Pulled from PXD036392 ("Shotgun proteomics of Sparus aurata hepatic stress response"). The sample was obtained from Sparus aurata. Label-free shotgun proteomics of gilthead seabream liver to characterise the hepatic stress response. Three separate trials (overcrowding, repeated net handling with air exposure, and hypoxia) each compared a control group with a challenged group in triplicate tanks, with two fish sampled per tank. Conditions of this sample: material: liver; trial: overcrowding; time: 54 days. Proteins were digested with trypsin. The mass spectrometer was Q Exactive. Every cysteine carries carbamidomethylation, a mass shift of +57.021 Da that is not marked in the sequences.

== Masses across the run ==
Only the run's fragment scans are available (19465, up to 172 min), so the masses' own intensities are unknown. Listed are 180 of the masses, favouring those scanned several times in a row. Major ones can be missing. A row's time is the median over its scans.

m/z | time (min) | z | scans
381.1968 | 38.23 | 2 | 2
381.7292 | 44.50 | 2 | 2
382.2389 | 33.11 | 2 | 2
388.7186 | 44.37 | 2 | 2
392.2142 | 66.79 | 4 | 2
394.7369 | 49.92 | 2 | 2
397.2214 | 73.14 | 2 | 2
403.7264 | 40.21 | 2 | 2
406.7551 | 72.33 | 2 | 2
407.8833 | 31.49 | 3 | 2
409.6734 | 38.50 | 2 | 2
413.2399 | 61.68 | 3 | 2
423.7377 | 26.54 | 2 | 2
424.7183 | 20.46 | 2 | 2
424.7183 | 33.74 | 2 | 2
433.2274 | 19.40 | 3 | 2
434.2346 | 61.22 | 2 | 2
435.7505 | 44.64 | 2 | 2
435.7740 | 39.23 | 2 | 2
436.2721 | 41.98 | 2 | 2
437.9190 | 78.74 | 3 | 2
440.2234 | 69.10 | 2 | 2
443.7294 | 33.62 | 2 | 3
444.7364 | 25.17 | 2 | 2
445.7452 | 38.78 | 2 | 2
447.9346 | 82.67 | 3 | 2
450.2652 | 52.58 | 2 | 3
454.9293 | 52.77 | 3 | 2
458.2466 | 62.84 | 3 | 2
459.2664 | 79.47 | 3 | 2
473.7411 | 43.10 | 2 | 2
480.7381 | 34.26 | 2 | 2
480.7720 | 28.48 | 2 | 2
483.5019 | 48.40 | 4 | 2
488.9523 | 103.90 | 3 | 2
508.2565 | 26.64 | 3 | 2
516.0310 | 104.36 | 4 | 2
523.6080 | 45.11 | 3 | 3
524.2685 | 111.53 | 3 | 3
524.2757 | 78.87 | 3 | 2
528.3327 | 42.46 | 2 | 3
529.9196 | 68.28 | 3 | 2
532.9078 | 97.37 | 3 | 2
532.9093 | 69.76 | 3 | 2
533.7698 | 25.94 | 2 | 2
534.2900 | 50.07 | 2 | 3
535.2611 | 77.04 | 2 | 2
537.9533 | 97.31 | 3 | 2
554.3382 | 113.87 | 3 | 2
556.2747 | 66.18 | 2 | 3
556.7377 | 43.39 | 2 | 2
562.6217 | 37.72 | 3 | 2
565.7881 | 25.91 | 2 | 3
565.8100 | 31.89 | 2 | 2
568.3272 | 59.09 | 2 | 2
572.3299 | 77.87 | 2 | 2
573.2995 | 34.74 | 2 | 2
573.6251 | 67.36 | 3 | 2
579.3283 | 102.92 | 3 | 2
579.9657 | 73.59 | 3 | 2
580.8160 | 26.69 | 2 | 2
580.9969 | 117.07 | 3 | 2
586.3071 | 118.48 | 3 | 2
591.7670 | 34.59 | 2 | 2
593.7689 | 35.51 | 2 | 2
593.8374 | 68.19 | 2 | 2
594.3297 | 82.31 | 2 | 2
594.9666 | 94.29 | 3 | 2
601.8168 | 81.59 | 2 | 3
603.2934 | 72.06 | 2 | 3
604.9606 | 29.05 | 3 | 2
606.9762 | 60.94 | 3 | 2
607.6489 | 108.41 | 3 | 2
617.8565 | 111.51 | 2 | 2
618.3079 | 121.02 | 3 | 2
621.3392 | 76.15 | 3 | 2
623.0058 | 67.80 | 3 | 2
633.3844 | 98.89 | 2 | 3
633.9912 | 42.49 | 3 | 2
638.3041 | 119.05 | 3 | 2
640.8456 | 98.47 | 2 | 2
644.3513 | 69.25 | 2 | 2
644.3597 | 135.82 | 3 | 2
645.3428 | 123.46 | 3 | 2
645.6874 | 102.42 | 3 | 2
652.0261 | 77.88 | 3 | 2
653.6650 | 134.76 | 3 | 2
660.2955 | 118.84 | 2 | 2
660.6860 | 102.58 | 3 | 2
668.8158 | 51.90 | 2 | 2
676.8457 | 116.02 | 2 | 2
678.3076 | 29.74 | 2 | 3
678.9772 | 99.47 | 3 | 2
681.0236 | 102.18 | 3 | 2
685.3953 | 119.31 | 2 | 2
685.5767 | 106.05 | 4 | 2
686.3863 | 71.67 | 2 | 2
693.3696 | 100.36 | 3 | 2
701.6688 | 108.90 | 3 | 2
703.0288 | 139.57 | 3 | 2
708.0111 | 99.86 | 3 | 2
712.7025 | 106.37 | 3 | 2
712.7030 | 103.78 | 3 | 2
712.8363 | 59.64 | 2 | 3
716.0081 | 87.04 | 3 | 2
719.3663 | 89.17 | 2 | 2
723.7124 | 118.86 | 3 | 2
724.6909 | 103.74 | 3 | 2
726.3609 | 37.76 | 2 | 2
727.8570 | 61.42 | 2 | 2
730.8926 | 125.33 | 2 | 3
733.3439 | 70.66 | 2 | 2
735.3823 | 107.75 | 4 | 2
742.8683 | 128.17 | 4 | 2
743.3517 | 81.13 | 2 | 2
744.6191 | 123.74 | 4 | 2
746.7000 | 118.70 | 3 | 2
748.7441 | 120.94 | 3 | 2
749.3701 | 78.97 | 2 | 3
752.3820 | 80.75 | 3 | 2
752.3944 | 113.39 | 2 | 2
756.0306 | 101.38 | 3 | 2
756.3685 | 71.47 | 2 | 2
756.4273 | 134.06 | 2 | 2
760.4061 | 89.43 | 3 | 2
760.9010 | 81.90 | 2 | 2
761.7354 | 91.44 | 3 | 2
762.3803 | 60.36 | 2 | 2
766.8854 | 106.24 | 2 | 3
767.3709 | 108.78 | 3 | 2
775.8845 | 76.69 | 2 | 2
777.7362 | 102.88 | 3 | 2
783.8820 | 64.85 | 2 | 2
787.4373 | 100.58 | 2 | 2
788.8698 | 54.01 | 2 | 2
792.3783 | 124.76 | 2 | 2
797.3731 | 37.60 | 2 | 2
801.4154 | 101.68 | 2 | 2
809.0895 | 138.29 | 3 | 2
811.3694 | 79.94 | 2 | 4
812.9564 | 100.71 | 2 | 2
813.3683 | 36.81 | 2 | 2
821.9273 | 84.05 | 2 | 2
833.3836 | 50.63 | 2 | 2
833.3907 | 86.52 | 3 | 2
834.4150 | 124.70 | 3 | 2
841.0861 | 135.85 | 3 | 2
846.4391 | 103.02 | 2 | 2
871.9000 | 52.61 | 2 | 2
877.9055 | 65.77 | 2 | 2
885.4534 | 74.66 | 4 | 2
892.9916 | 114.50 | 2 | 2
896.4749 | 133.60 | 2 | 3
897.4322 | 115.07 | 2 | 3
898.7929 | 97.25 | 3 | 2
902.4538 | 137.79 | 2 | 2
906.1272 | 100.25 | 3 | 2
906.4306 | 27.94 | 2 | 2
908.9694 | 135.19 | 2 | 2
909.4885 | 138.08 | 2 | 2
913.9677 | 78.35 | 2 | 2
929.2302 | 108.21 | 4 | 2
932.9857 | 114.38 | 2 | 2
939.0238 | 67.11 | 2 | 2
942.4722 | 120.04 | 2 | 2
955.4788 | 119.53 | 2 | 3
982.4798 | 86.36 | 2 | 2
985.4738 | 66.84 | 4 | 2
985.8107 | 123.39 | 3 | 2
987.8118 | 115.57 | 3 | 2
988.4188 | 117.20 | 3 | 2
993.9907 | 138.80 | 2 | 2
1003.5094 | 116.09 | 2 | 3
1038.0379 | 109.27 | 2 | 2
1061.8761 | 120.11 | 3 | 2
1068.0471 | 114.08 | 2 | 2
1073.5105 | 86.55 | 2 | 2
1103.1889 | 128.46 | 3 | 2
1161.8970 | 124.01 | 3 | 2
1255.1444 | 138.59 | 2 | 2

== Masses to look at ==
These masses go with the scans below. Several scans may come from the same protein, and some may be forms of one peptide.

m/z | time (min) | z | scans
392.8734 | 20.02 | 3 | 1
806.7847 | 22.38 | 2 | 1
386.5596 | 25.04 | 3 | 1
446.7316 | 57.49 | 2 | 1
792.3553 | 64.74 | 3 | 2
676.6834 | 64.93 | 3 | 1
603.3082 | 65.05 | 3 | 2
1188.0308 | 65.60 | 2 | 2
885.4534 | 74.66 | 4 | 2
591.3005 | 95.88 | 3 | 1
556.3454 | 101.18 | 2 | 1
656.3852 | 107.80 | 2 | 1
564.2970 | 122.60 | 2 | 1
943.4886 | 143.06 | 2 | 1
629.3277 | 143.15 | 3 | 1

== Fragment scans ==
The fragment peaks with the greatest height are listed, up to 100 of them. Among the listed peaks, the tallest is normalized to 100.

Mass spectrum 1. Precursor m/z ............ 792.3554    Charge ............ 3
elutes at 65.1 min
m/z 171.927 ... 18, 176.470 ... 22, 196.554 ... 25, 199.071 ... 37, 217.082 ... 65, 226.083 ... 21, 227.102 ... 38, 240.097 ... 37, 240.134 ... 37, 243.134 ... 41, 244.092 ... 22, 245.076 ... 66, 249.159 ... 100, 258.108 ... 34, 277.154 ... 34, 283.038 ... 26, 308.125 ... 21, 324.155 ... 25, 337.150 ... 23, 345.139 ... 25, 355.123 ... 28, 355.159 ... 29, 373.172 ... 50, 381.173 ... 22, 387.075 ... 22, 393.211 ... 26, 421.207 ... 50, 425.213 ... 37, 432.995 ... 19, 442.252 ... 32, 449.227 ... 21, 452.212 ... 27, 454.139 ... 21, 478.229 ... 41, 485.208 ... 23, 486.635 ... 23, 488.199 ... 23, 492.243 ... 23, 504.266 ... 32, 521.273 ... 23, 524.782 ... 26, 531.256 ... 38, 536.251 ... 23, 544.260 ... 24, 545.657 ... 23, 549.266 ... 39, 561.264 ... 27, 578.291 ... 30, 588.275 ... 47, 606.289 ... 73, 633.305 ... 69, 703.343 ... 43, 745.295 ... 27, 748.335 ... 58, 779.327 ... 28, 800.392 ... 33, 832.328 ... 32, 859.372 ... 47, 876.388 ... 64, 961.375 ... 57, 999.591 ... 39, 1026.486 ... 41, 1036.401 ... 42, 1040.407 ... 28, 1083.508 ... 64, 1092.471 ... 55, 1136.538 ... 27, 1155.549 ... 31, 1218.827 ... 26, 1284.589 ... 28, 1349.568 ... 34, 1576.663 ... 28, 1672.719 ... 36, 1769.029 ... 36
Top hit: LYGSAGGPPPEGAESEQDEKDEL
Confidence: 0.99
From: Endoplasmic reticulum chaperone BIP (HSPA5, A0A671V0X6)
Marked peaks: 199.07: int(ES-H2O) | 217.08: int(ES) | 227.10: int(PE) | 240.10: int(EQ-H2O) | 243.13: y2-H2O | 244.09: int(QD) | 245.08: int(DE) | 249.16: a2 | 258.11: int(EQ) | 277.15: b2 | 308.13: int(YGS) | 324.16: int(PPE) | 345.14: int(SEQ) | 355.16: int(PEGA) | 373.17: int(DEK) | 381.17: int(PPEG) | 393.21: a4 | 421.21: b4 | 452.21: int(PPEGA) | 478.23: int(PPPEG) | 488.20: int(DEKD) | 492.24: b5 | 504.27: y4 | 521.27: a6 | 531.26: b6-H2O | 549.27: b6 | 578.29: a7 | 588.28: b7-H2O | 606.29: b7 | 633.31: y5 | 703.34: b8 | 748.34: y6 | 779.33: y14-H2O^2+ | 800.39: b9 | 859.37: y7-NH3 | 876.39: y7 | 1026.49: b11 | 1083.51: b12 | 1092.47: y9 | 1136.54: b13-H2O | 1349.57: y12 | 1672.72: y15

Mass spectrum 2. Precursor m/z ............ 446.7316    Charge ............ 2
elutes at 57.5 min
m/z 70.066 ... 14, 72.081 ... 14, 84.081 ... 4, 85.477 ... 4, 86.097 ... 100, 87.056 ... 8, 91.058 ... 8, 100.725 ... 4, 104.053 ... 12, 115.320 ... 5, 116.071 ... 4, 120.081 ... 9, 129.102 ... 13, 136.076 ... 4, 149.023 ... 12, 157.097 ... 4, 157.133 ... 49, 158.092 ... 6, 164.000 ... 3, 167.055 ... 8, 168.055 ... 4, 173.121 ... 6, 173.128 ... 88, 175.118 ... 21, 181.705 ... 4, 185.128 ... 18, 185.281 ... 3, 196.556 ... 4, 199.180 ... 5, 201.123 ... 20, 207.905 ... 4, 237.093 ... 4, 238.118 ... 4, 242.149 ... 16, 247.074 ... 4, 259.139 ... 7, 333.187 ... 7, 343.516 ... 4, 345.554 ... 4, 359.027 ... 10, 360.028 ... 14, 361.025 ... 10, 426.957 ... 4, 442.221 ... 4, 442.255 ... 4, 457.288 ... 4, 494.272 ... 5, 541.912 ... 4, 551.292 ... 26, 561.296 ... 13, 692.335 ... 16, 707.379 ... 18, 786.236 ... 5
Top hit: SLMDIGTR
Confidence: 0.90
From: Long-chain specific acyl-CoA dehydrogenase, mitochondrial (ACADL, A0A671WYB1)
Marked peaks: 86.10: imm(L/I) | 104.05: imm(M) | 158.09: y1-NH3 | 173.13: a2 | 175.12: y1 | 201.12: b2 | 247.07: int(MD) | 259.14: y2-NH3 | 333.19: y3 | 561.30: y5 | 692.34: y6
Further peaks fit a co-eluting peptide: AIGVGFATR (2+), giving 185.13: b2 | 242.15: b3 | 494.27: y4 | 551.29: y5 | 707.38: y7

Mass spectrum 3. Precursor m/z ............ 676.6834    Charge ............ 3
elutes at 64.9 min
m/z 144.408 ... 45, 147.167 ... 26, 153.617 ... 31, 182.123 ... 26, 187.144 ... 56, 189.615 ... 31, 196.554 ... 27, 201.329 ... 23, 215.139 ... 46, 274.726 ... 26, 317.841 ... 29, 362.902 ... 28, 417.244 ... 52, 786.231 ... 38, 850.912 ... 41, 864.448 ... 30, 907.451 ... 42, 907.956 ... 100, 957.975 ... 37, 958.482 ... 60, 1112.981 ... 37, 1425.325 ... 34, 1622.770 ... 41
Top hit: ITITNDQNRLTPEDIER
Confidence: 0.90
From: Endoplasmic reticulum chaperone BIP (HSPA5, A0A671V0X6)
Marked peaks: 187.14: a2 | 215.14: b2 | 417.24: y3 | 850.91: y14^2+ | 907.45: y15^2+ | 957.98: y16^2+ | 958.48: y16^2+ 13C

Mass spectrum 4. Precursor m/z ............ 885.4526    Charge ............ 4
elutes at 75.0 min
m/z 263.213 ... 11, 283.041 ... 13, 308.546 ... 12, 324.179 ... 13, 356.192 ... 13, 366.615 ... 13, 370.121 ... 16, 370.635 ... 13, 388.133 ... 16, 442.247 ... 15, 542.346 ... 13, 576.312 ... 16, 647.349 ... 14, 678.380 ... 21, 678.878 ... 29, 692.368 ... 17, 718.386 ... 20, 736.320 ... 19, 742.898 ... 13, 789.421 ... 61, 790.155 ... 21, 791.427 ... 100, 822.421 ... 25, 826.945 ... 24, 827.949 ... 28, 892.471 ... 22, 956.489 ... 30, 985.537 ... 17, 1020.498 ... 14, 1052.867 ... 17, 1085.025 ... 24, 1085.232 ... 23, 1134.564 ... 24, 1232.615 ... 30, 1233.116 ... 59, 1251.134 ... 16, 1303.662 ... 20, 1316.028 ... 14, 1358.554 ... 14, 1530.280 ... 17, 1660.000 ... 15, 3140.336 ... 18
Top hit: SGAAPPPAAAAAAAPVVEEEEAPESKPAGVYRPPGAR
Confidence: 0.90
From: Carnitine deficiency-associated gene expressed in ventricle 3 (CDV3, A0A671XH40)
Marked peaks: 370.12: int(EEE-H2O) | 388.13: int(EEE) | 678.38: y13^2+ | 678.88: y13^2+ 13C | 742.90: y14^2+ | 791.43: y15^2+ | 826.95: y16^2+ | 1020.50: y19^2+ | 1085.03: y20^2+ | 1134.56: y21^2+ | 1232.62: y23^2+ | 1233.12: y23^2+ 13C | 1303.66: y25^2+

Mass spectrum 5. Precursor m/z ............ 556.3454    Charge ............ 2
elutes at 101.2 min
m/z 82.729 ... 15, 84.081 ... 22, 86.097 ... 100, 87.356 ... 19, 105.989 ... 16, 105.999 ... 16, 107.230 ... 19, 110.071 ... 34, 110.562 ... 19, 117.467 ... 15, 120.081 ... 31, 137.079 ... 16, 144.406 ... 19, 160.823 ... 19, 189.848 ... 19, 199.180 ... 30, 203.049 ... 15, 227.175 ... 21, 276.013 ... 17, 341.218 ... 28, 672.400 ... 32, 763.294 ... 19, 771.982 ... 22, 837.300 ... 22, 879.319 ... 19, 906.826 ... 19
Top hit: LLNVLLAAER
Confidence: 0.90
From: Uridine 5'-monophosphate synthase (UMPS, A0A671V2M7)
Marked peaks: 86.10: imm(L/I) | 199.18: a2 | 227.18: b2 | 341.22: b3 | 672.40: y6

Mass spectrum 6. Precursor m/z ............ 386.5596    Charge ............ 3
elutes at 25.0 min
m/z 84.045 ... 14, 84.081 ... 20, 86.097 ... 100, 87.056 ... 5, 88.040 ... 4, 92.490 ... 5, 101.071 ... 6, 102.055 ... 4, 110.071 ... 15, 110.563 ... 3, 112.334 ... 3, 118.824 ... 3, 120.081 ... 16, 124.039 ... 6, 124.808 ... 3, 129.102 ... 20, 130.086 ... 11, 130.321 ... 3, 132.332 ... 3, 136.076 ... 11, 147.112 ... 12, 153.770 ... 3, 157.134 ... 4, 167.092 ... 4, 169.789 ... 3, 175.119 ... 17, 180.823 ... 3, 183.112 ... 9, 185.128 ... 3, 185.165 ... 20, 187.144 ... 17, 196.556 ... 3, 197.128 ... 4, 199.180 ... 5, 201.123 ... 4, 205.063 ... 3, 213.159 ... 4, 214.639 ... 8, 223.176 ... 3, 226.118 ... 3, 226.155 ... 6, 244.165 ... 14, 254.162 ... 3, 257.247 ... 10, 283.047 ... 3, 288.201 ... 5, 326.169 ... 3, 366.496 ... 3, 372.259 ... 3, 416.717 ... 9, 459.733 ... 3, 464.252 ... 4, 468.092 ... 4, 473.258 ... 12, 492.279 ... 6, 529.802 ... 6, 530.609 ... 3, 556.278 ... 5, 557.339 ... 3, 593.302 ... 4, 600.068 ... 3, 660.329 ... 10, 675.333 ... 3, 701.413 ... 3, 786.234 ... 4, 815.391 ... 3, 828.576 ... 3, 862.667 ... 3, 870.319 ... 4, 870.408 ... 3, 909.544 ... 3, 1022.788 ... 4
Top hit: VLITTSDRPR
Confidence: 0.95
From: Ribosome production factor 1 (RPF1, A0A671YNW9)
Marked peaks: 86.10: imm(L/I) | 88.04: imm(D) | 175.12: y1 | 185.17: a2 | 213.16: b2 | 214.64: y3^2+ | 254.16: y2-H2O | 416.72: y7^2+ | 464.25: y8-H2O^2+ | 473.26: y8^2+ | 492.28: b9^2+ | 529.80: y9^2+

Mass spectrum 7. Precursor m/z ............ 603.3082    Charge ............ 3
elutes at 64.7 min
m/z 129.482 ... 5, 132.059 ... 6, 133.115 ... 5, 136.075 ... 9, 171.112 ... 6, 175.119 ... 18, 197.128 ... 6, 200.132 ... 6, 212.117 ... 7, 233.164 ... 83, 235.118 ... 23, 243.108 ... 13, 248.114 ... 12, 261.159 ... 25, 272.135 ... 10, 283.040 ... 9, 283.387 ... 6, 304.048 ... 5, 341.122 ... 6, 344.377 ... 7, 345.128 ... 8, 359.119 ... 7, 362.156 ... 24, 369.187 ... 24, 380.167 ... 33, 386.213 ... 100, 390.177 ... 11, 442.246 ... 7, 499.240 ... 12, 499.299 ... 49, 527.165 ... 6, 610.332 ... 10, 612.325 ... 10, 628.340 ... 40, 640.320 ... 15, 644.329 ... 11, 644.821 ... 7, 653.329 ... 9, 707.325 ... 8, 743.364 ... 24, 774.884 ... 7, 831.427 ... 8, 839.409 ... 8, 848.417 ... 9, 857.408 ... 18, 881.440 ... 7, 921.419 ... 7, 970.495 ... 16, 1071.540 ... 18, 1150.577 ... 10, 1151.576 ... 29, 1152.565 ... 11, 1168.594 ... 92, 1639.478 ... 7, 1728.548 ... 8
Top hit: LFNQHPTLNDELPNR
Confidence: 0.99
From: a variant or close relative of Flavin-containing monooxygenase (LOC115592073, A0A671V067)
Marked peaks: 175.12: y1 | 233.16: a2 | 235.12: int(HP) | 243.11: int(NQ) | 261.16: b2 | 272.14: y2-NH3 | 359.12: int(NDE) | 369.19: b6^2+ | 380.17: int(NQH) | 386.21: y3 | 390.18: int(FNQ) | 499.30: y4 | 610.33: y5-H2O | 612.33: a5 | 628.34: y5 | 640.32: b5 | 644.33: y11-H2O^2+ | 644.82: y11-NH3^2+ | 653.33: y11^2+ | 743.36: y6 | 857.41: y7 | 970.50: y8 | 1071.54: y9 | 1150.58: y10-H2O | 1151.58: y10-NH3 | 1168.59: y10

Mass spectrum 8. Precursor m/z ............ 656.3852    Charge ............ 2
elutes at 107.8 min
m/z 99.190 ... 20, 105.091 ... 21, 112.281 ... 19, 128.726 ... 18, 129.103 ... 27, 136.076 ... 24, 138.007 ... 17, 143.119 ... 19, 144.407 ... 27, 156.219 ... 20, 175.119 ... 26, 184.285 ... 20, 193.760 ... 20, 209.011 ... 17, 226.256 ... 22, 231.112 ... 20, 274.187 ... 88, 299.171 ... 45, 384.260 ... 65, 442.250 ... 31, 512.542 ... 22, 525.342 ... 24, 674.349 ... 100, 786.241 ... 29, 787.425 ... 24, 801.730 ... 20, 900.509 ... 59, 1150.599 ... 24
Top hit: AGLGILLPSTDVR
Confidence: 0.99
From: Cytochrome P450, family 7, subfamily B, polypeptide 1 (LOC115572702, A0A671TYR5)
Marked peaks: 175.12: y1 | 274.19: y2 | 299.17: b4 | 442.25: y8-NH3^2+ | 525.34: b6 | 674.35: y6 | 787.43: y7 | 900.51: y8

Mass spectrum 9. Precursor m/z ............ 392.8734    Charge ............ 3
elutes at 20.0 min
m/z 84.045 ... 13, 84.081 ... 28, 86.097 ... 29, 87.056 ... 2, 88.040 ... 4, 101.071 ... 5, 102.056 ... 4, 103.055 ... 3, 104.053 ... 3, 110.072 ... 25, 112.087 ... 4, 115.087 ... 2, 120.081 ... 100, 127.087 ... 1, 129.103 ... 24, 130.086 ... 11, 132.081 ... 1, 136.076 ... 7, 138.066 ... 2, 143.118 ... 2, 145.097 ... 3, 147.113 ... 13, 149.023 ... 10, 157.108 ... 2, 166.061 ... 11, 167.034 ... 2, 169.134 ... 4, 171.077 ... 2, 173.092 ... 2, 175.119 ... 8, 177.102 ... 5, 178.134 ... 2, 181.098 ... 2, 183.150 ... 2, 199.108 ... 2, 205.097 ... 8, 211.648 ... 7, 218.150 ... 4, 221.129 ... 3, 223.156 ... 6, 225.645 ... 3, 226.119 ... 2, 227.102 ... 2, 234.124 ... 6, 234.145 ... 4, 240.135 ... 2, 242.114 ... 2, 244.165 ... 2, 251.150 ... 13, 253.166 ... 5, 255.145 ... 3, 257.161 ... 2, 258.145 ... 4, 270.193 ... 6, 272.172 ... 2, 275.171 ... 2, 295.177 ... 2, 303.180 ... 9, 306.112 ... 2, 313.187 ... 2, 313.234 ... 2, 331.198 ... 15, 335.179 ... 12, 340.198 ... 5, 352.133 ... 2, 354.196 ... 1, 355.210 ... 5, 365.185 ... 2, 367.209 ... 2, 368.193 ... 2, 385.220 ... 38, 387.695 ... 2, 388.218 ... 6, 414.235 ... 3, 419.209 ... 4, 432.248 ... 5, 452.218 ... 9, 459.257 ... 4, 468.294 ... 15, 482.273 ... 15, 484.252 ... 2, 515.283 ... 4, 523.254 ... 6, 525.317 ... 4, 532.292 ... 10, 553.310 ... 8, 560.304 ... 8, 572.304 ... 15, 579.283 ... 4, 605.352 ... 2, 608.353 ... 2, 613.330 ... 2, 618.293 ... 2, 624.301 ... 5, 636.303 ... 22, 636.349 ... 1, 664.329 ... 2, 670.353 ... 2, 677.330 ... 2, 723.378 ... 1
Top hit: RLDPATASM(ox)AK
Confidence: 0.99
From: Long-chain specific acyl-CoA dehydrogenase, mitochondrial (ACADL, A0A671WYB1)
Marked peaks: 84.08: imm(K-NH3) | 86.10: imm(L/I) | 88.04: imm(D) | 104.05: imm(M) | 112.09: imm(R-NH3) | 127.09: b2-NH3^2+ | 129.10: y1-H2O | 130.09: y1-NH3 | 147.11: y1 | 218.15: y2 | 253.17: b2-NH3 | 270.19: b2 | 306.11: int(ASM(ox)) | 354.20: b7-H2O^2+ | 365.19: y3 | 367.21: b3-H2O | 368.19: b3-NH3 | 385.22: b3 | 387.70: y8-H2O^2+ | 388.22: y4-CH4SO | 452.22: y4 | 459.26: y5-CH4SO | 482.27: b4 | 523.25: y5 | 525.32: a5 | 553.31: b5 | 560.30: y6-CH4SO | 624.30: y6 | 636.35: b6-H2O | 677.33: y7-H2O

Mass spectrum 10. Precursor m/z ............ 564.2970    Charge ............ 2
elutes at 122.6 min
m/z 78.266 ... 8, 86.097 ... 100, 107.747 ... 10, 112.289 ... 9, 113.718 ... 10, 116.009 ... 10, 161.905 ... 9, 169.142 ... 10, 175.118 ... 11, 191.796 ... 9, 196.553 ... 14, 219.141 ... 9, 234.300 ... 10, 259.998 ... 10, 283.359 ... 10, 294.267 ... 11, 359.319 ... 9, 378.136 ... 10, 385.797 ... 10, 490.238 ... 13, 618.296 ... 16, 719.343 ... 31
Top hit: (pyro)-QAILTQWER
Confidence: 0.99
From: Flavin-containing monooxygenase (LOC115592073, A0A671V067)
Marked peaks: 86.10: imm(L/I) | 175.12: y1 | 490.24: y3 | 618.30: y4 | 719.34: y5

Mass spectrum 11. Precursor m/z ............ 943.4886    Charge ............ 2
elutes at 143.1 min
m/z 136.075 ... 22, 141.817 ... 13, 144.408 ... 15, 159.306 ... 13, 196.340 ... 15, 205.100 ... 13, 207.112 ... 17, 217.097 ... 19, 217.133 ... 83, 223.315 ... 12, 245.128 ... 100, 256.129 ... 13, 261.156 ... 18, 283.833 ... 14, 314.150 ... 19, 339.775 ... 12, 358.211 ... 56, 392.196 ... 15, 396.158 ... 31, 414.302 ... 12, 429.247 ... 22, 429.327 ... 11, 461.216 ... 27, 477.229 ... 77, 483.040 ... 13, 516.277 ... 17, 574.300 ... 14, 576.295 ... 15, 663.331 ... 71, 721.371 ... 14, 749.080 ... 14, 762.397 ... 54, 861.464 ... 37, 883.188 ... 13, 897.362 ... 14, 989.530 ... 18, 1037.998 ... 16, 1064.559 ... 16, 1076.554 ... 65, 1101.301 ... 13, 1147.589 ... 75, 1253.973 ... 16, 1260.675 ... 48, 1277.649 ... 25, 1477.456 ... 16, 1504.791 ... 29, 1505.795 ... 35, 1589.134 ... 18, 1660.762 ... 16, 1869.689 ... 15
Top hit: FSFPFLASQVVSVSENK
Confidence: 0.99
From: a variant or close relative of Flavin-containing monooxygenase (LOC115592073, A0A671V067)
Marked peaks: 207.11: a2 | 217.10: b2-H2O | 217.13: int(FP-CO) | 245.13: int(FP) | 261.16: y2 | 358.21: int(PFL) | 392.20: int(FPF) | 429.25: int(PFLA) | 461.22: b4-H2O | 477.23: y4 | 516.28: int(PFLAS) | 574.30: y11^2+ | 576.30: y5 | 663.33: y6 | 721.37: b6-H2O | 762.40: y7 | 861.46: y8 | 989.53: y9 | 1076.55: y10 | 1147.59: y11 | 1260.68: y12 | 1504.79: y14 | 1505.80: y14 13C

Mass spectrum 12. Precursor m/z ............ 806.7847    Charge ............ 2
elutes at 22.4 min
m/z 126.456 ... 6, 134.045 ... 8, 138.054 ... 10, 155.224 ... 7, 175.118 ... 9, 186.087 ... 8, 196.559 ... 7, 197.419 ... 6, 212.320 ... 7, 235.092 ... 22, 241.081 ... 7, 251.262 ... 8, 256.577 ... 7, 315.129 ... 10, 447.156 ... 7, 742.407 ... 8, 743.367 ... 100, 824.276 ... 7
Top hit: NAEEESESDEEETD
Confidence: 0.90
From: Basic leucine zipper and W2 domains 1a (BZW1, A0A671YUH8)
Marked peaks: 134.05: y1 | 186.09: b2 | 235.09: y2 | 315.13: b3 | 824.28: y7

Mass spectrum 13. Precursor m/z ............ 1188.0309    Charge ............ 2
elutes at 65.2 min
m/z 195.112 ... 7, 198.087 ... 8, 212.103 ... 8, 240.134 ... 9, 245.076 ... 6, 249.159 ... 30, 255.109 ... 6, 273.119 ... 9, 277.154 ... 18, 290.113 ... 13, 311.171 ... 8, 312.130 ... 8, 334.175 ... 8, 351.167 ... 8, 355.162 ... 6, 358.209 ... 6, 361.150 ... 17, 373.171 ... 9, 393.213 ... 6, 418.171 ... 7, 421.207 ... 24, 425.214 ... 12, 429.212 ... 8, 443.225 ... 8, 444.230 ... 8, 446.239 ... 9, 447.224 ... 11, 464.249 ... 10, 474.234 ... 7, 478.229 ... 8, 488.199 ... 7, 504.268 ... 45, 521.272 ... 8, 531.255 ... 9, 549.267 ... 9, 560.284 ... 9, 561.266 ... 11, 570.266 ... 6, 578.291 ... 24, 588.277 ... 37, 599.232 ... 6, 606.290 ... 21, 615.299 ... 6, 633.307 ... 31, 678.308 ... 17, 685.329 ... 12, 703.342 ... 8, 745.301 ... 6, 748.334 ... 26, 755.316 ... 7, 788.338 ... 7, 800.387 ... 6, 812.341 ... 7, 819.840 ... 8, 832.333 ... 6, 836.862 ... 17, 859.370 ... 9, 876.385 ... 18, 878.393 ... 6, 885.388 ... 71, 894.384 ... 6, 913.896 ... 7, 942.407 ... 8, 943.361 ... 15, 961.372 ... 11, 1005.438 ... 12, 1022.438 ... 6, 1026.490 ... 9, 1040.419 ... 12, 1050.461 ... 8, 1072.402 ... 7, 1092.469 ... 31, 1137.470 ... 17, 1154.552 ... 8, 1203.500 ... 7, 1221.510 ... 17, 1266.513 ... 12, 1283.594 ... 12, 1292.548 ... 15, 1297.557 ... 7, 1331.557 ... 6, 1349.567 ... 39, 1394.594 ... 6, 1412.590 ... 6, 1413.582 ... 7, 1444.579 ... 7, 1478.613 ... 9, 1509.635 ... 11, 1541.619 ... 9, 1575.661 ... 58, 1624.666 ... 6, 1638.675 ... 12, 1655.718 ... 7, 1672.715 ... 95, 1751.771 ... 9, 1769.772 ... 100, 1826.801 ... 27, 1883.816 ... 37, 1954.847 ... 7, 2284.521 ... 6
Same neutral mass as scan 1, at another charge and at about the same time. Recurring here: that scan's b11, y4, y5, y6, y7, y9, y12 and y15.
Top hit: LYGSAGGPPPEGAESEQDEKDEL
Confidence: 0.99
From: Endoplasmic reticulum chaperone BIP (HSPA5, A0A671V0X6)
Marked peaks: 195.11: int(PP) | 212.10: int(GGP) | 245.08: int(DE) | 249.16: a2 | 273.12: int(GSAG) | 277.15: b2 | 334.18: b3 | 355.16: int(PEGA) | 373.17: int(DEK) | 393.21: a4 | 421.21: b4 | 474.23: b5-H2O | 478.23: int(PPPEG) | 488.20: int(DEKD) | 504.27: y4 | 521.27: a6 | 531.26: b6-H2O | 549.27: b6 | 578.29: a7 | 588.28: b7-H2O | 606.29: b7 | 615.30: y5-H2O | 633.31: y5 | 685.33: b8-H2O | 703.34: b8 | 748.33: y6 | 788.34: y14^2+ | 800.39: b9 | 836.86: y15^2+ | 859.37: y7-NH3 | 876.39: y7 | 885.39: y16^2+ | 913.90: y17^2+ | 942.41: y18^2+ | 1005.44: y8 | 1026.49: b11 | 1092.47: y9 | 1154.55: b13 | 1203.50: y10-H2O | 1221.51: y10 | 1283.59: b14 | 1292.55: y11 | 1331.56: y12-H2O | 1349.57: y12 | 1478.61: y13 | 1575.66: y14 | 1672.72: y15 | 1751.77: y16-H2O | 1769.77: y16 | 1826.80: y17 | 1883.82: y18 | 1954.85: y19

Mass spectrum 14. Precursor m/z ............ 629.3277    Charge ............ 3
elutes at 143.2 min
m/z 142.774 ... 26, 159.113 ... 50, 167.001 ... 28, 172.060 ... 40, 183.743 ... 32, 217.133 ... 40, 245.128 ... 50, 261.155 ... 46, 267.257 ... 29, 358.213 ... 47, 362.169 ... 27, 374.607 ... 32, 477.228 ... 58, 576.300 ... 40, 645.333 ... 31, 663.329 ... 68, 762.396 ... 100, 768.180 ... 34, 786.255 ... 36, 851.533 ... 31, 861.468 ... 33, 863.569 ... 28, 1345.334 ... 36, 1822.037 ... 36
The same neutral mass as scan 11, at another charge and at about the same time. Recurring here: scan 11's y2, y4, y5, y6, y7 and y8.
Top hit: FSFPFLASQVVSVSENK
Confidence: 0.90
From: a variant or close relative of Flavin-containing monooxygenase (LOC115592073, A0A671V067)
Marked peaks: 261.16: y2 | 358.21: int(PFL) | 477.23: y4 | 576.30: y5 | 663.33: y6 | 762.40: y7 | 861.47: y8

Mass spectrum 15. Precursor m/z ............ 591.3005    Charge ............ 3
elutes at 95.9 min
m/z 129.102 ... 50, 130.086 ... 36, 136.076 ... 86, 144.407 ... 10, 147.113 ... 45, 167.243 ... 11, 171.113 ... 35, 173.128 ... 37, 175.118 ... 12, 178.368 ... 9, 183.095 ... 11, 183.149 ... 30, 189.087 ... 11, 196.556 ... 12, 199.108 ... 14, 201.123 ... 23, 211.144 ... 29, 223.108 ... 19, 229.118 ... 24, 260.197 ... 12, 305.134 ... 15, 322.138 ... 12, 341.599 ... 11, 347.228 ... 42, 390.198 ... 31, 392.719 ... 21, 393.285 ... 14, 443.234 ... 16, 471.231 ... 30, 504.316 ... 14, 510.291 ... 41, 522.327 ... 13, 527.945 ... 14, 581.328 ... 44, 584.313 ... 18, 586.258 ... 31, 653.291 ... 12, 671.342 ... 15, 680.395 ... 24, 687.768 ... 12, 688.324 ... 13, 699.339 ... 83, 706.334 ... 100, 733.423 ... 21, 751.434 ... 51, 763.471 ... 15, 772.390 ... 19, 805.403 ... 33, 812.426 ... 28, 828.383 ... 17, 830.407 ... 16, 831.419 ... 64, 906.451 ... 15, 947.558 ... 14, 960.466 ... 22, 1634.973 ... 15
Top hit: IDARNELESYAYSLK
Confidence: 0.99
From: Endoplasmic reticulum chaperone BIP (HSPA5, A0A671V0X6)
Marked peaks: 129.10: y1-H2O | 130.09: y1-NH3 | 136.08: imm(Y) | 147.11: y1 | 201.12: a2 | 229.12: b2 | 260.20: y2 | 322.14: int(SYA) | 347.23: y3 | 471.23: int(ARNE) | 510.29: y4 | 581.33: y5 | 671.34: a6 | 699.34: b6 | 772.39: y13^2+ | 812.43: b7 | 831.42: y7 | 960.47: y8

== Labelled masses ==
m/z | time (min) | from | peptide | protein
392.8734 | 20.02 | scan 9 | RLDPATASM(ox)AK | ACADL
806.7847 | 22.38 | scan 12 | NAEEESESDEEETD | BZW1
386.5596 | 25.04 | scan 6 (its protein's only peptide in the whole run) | VLITTSDRPR | RPF1 (rests on one peptide)
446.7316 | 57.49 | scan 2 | SLMDIGTR | ACADL
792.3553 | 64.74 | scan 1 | LYGSAGGPPPEGAESEQDEKDEL | HSPA5
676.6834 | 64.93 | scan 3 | ITITNDQNRLTPEDIER | HSPA5
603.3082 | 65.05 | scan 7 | LFNQHPTLNDELPNR | a variant or close relative of Flavin-containing monooxygenase (A0A671V067)
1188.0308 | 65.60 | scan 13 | LYGSAGGPPPEGAESEQDEKDEL | HSPA5
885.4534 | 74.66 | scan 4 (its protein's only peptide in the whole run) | SGAAPPPAAAAAAAPVVEEEEAPESKPAGVYRPPGAR | CDV3 (rests on one peptide)
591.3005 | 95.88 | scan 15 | IDARNELESYAYSLK | HSPA5
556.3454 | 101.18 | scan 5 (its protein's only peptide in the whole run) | LLNVLLAAER | UMPS (rests on one peptide)
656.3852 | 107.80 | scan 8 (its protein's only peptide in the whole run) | AGLGILLPSTDVR | Cytochrome P450, family 7, subfamily B, polypeptide 1 (A0A671TYR5) (rests on one peptide)
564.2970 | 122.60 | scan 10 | (pyro)-QAILTQWER | Flavin-containing monooxygenase (A0A671V067)
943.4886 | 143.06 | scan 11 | FSFPFLASQVVSVSENK | a variant or close relative of Flavin-containing monooxygenase (A0A671V067)
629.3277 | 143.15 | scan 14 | FSFPFLASQVVSVSENK | a variant or close relative of Flavin-containing monooxygenase (A0A671V067)

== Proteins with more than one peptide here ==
- Scans 1, 3, 13 and 15: 3 peptides of Endoplasmic reticulum chaperone BIP (HSPA5, A0A671V0X6). These scans cover residues 530-546, 565-579 and 640-662 of its 662 residues.
- Scans 2 and 9: 2 peptides of Long-chain specific acyl-CoA dehydrogenase, mitochondrial (ACADL, A0A671WYB1). These scans cover residues 45-52 and 361-371 of its 432 residues.
- Scans 7, 10, 11 and 14: 3 peptides of Flavin-containing monooxygenase (LOC115592073, A0A671V067) or of its close relatives.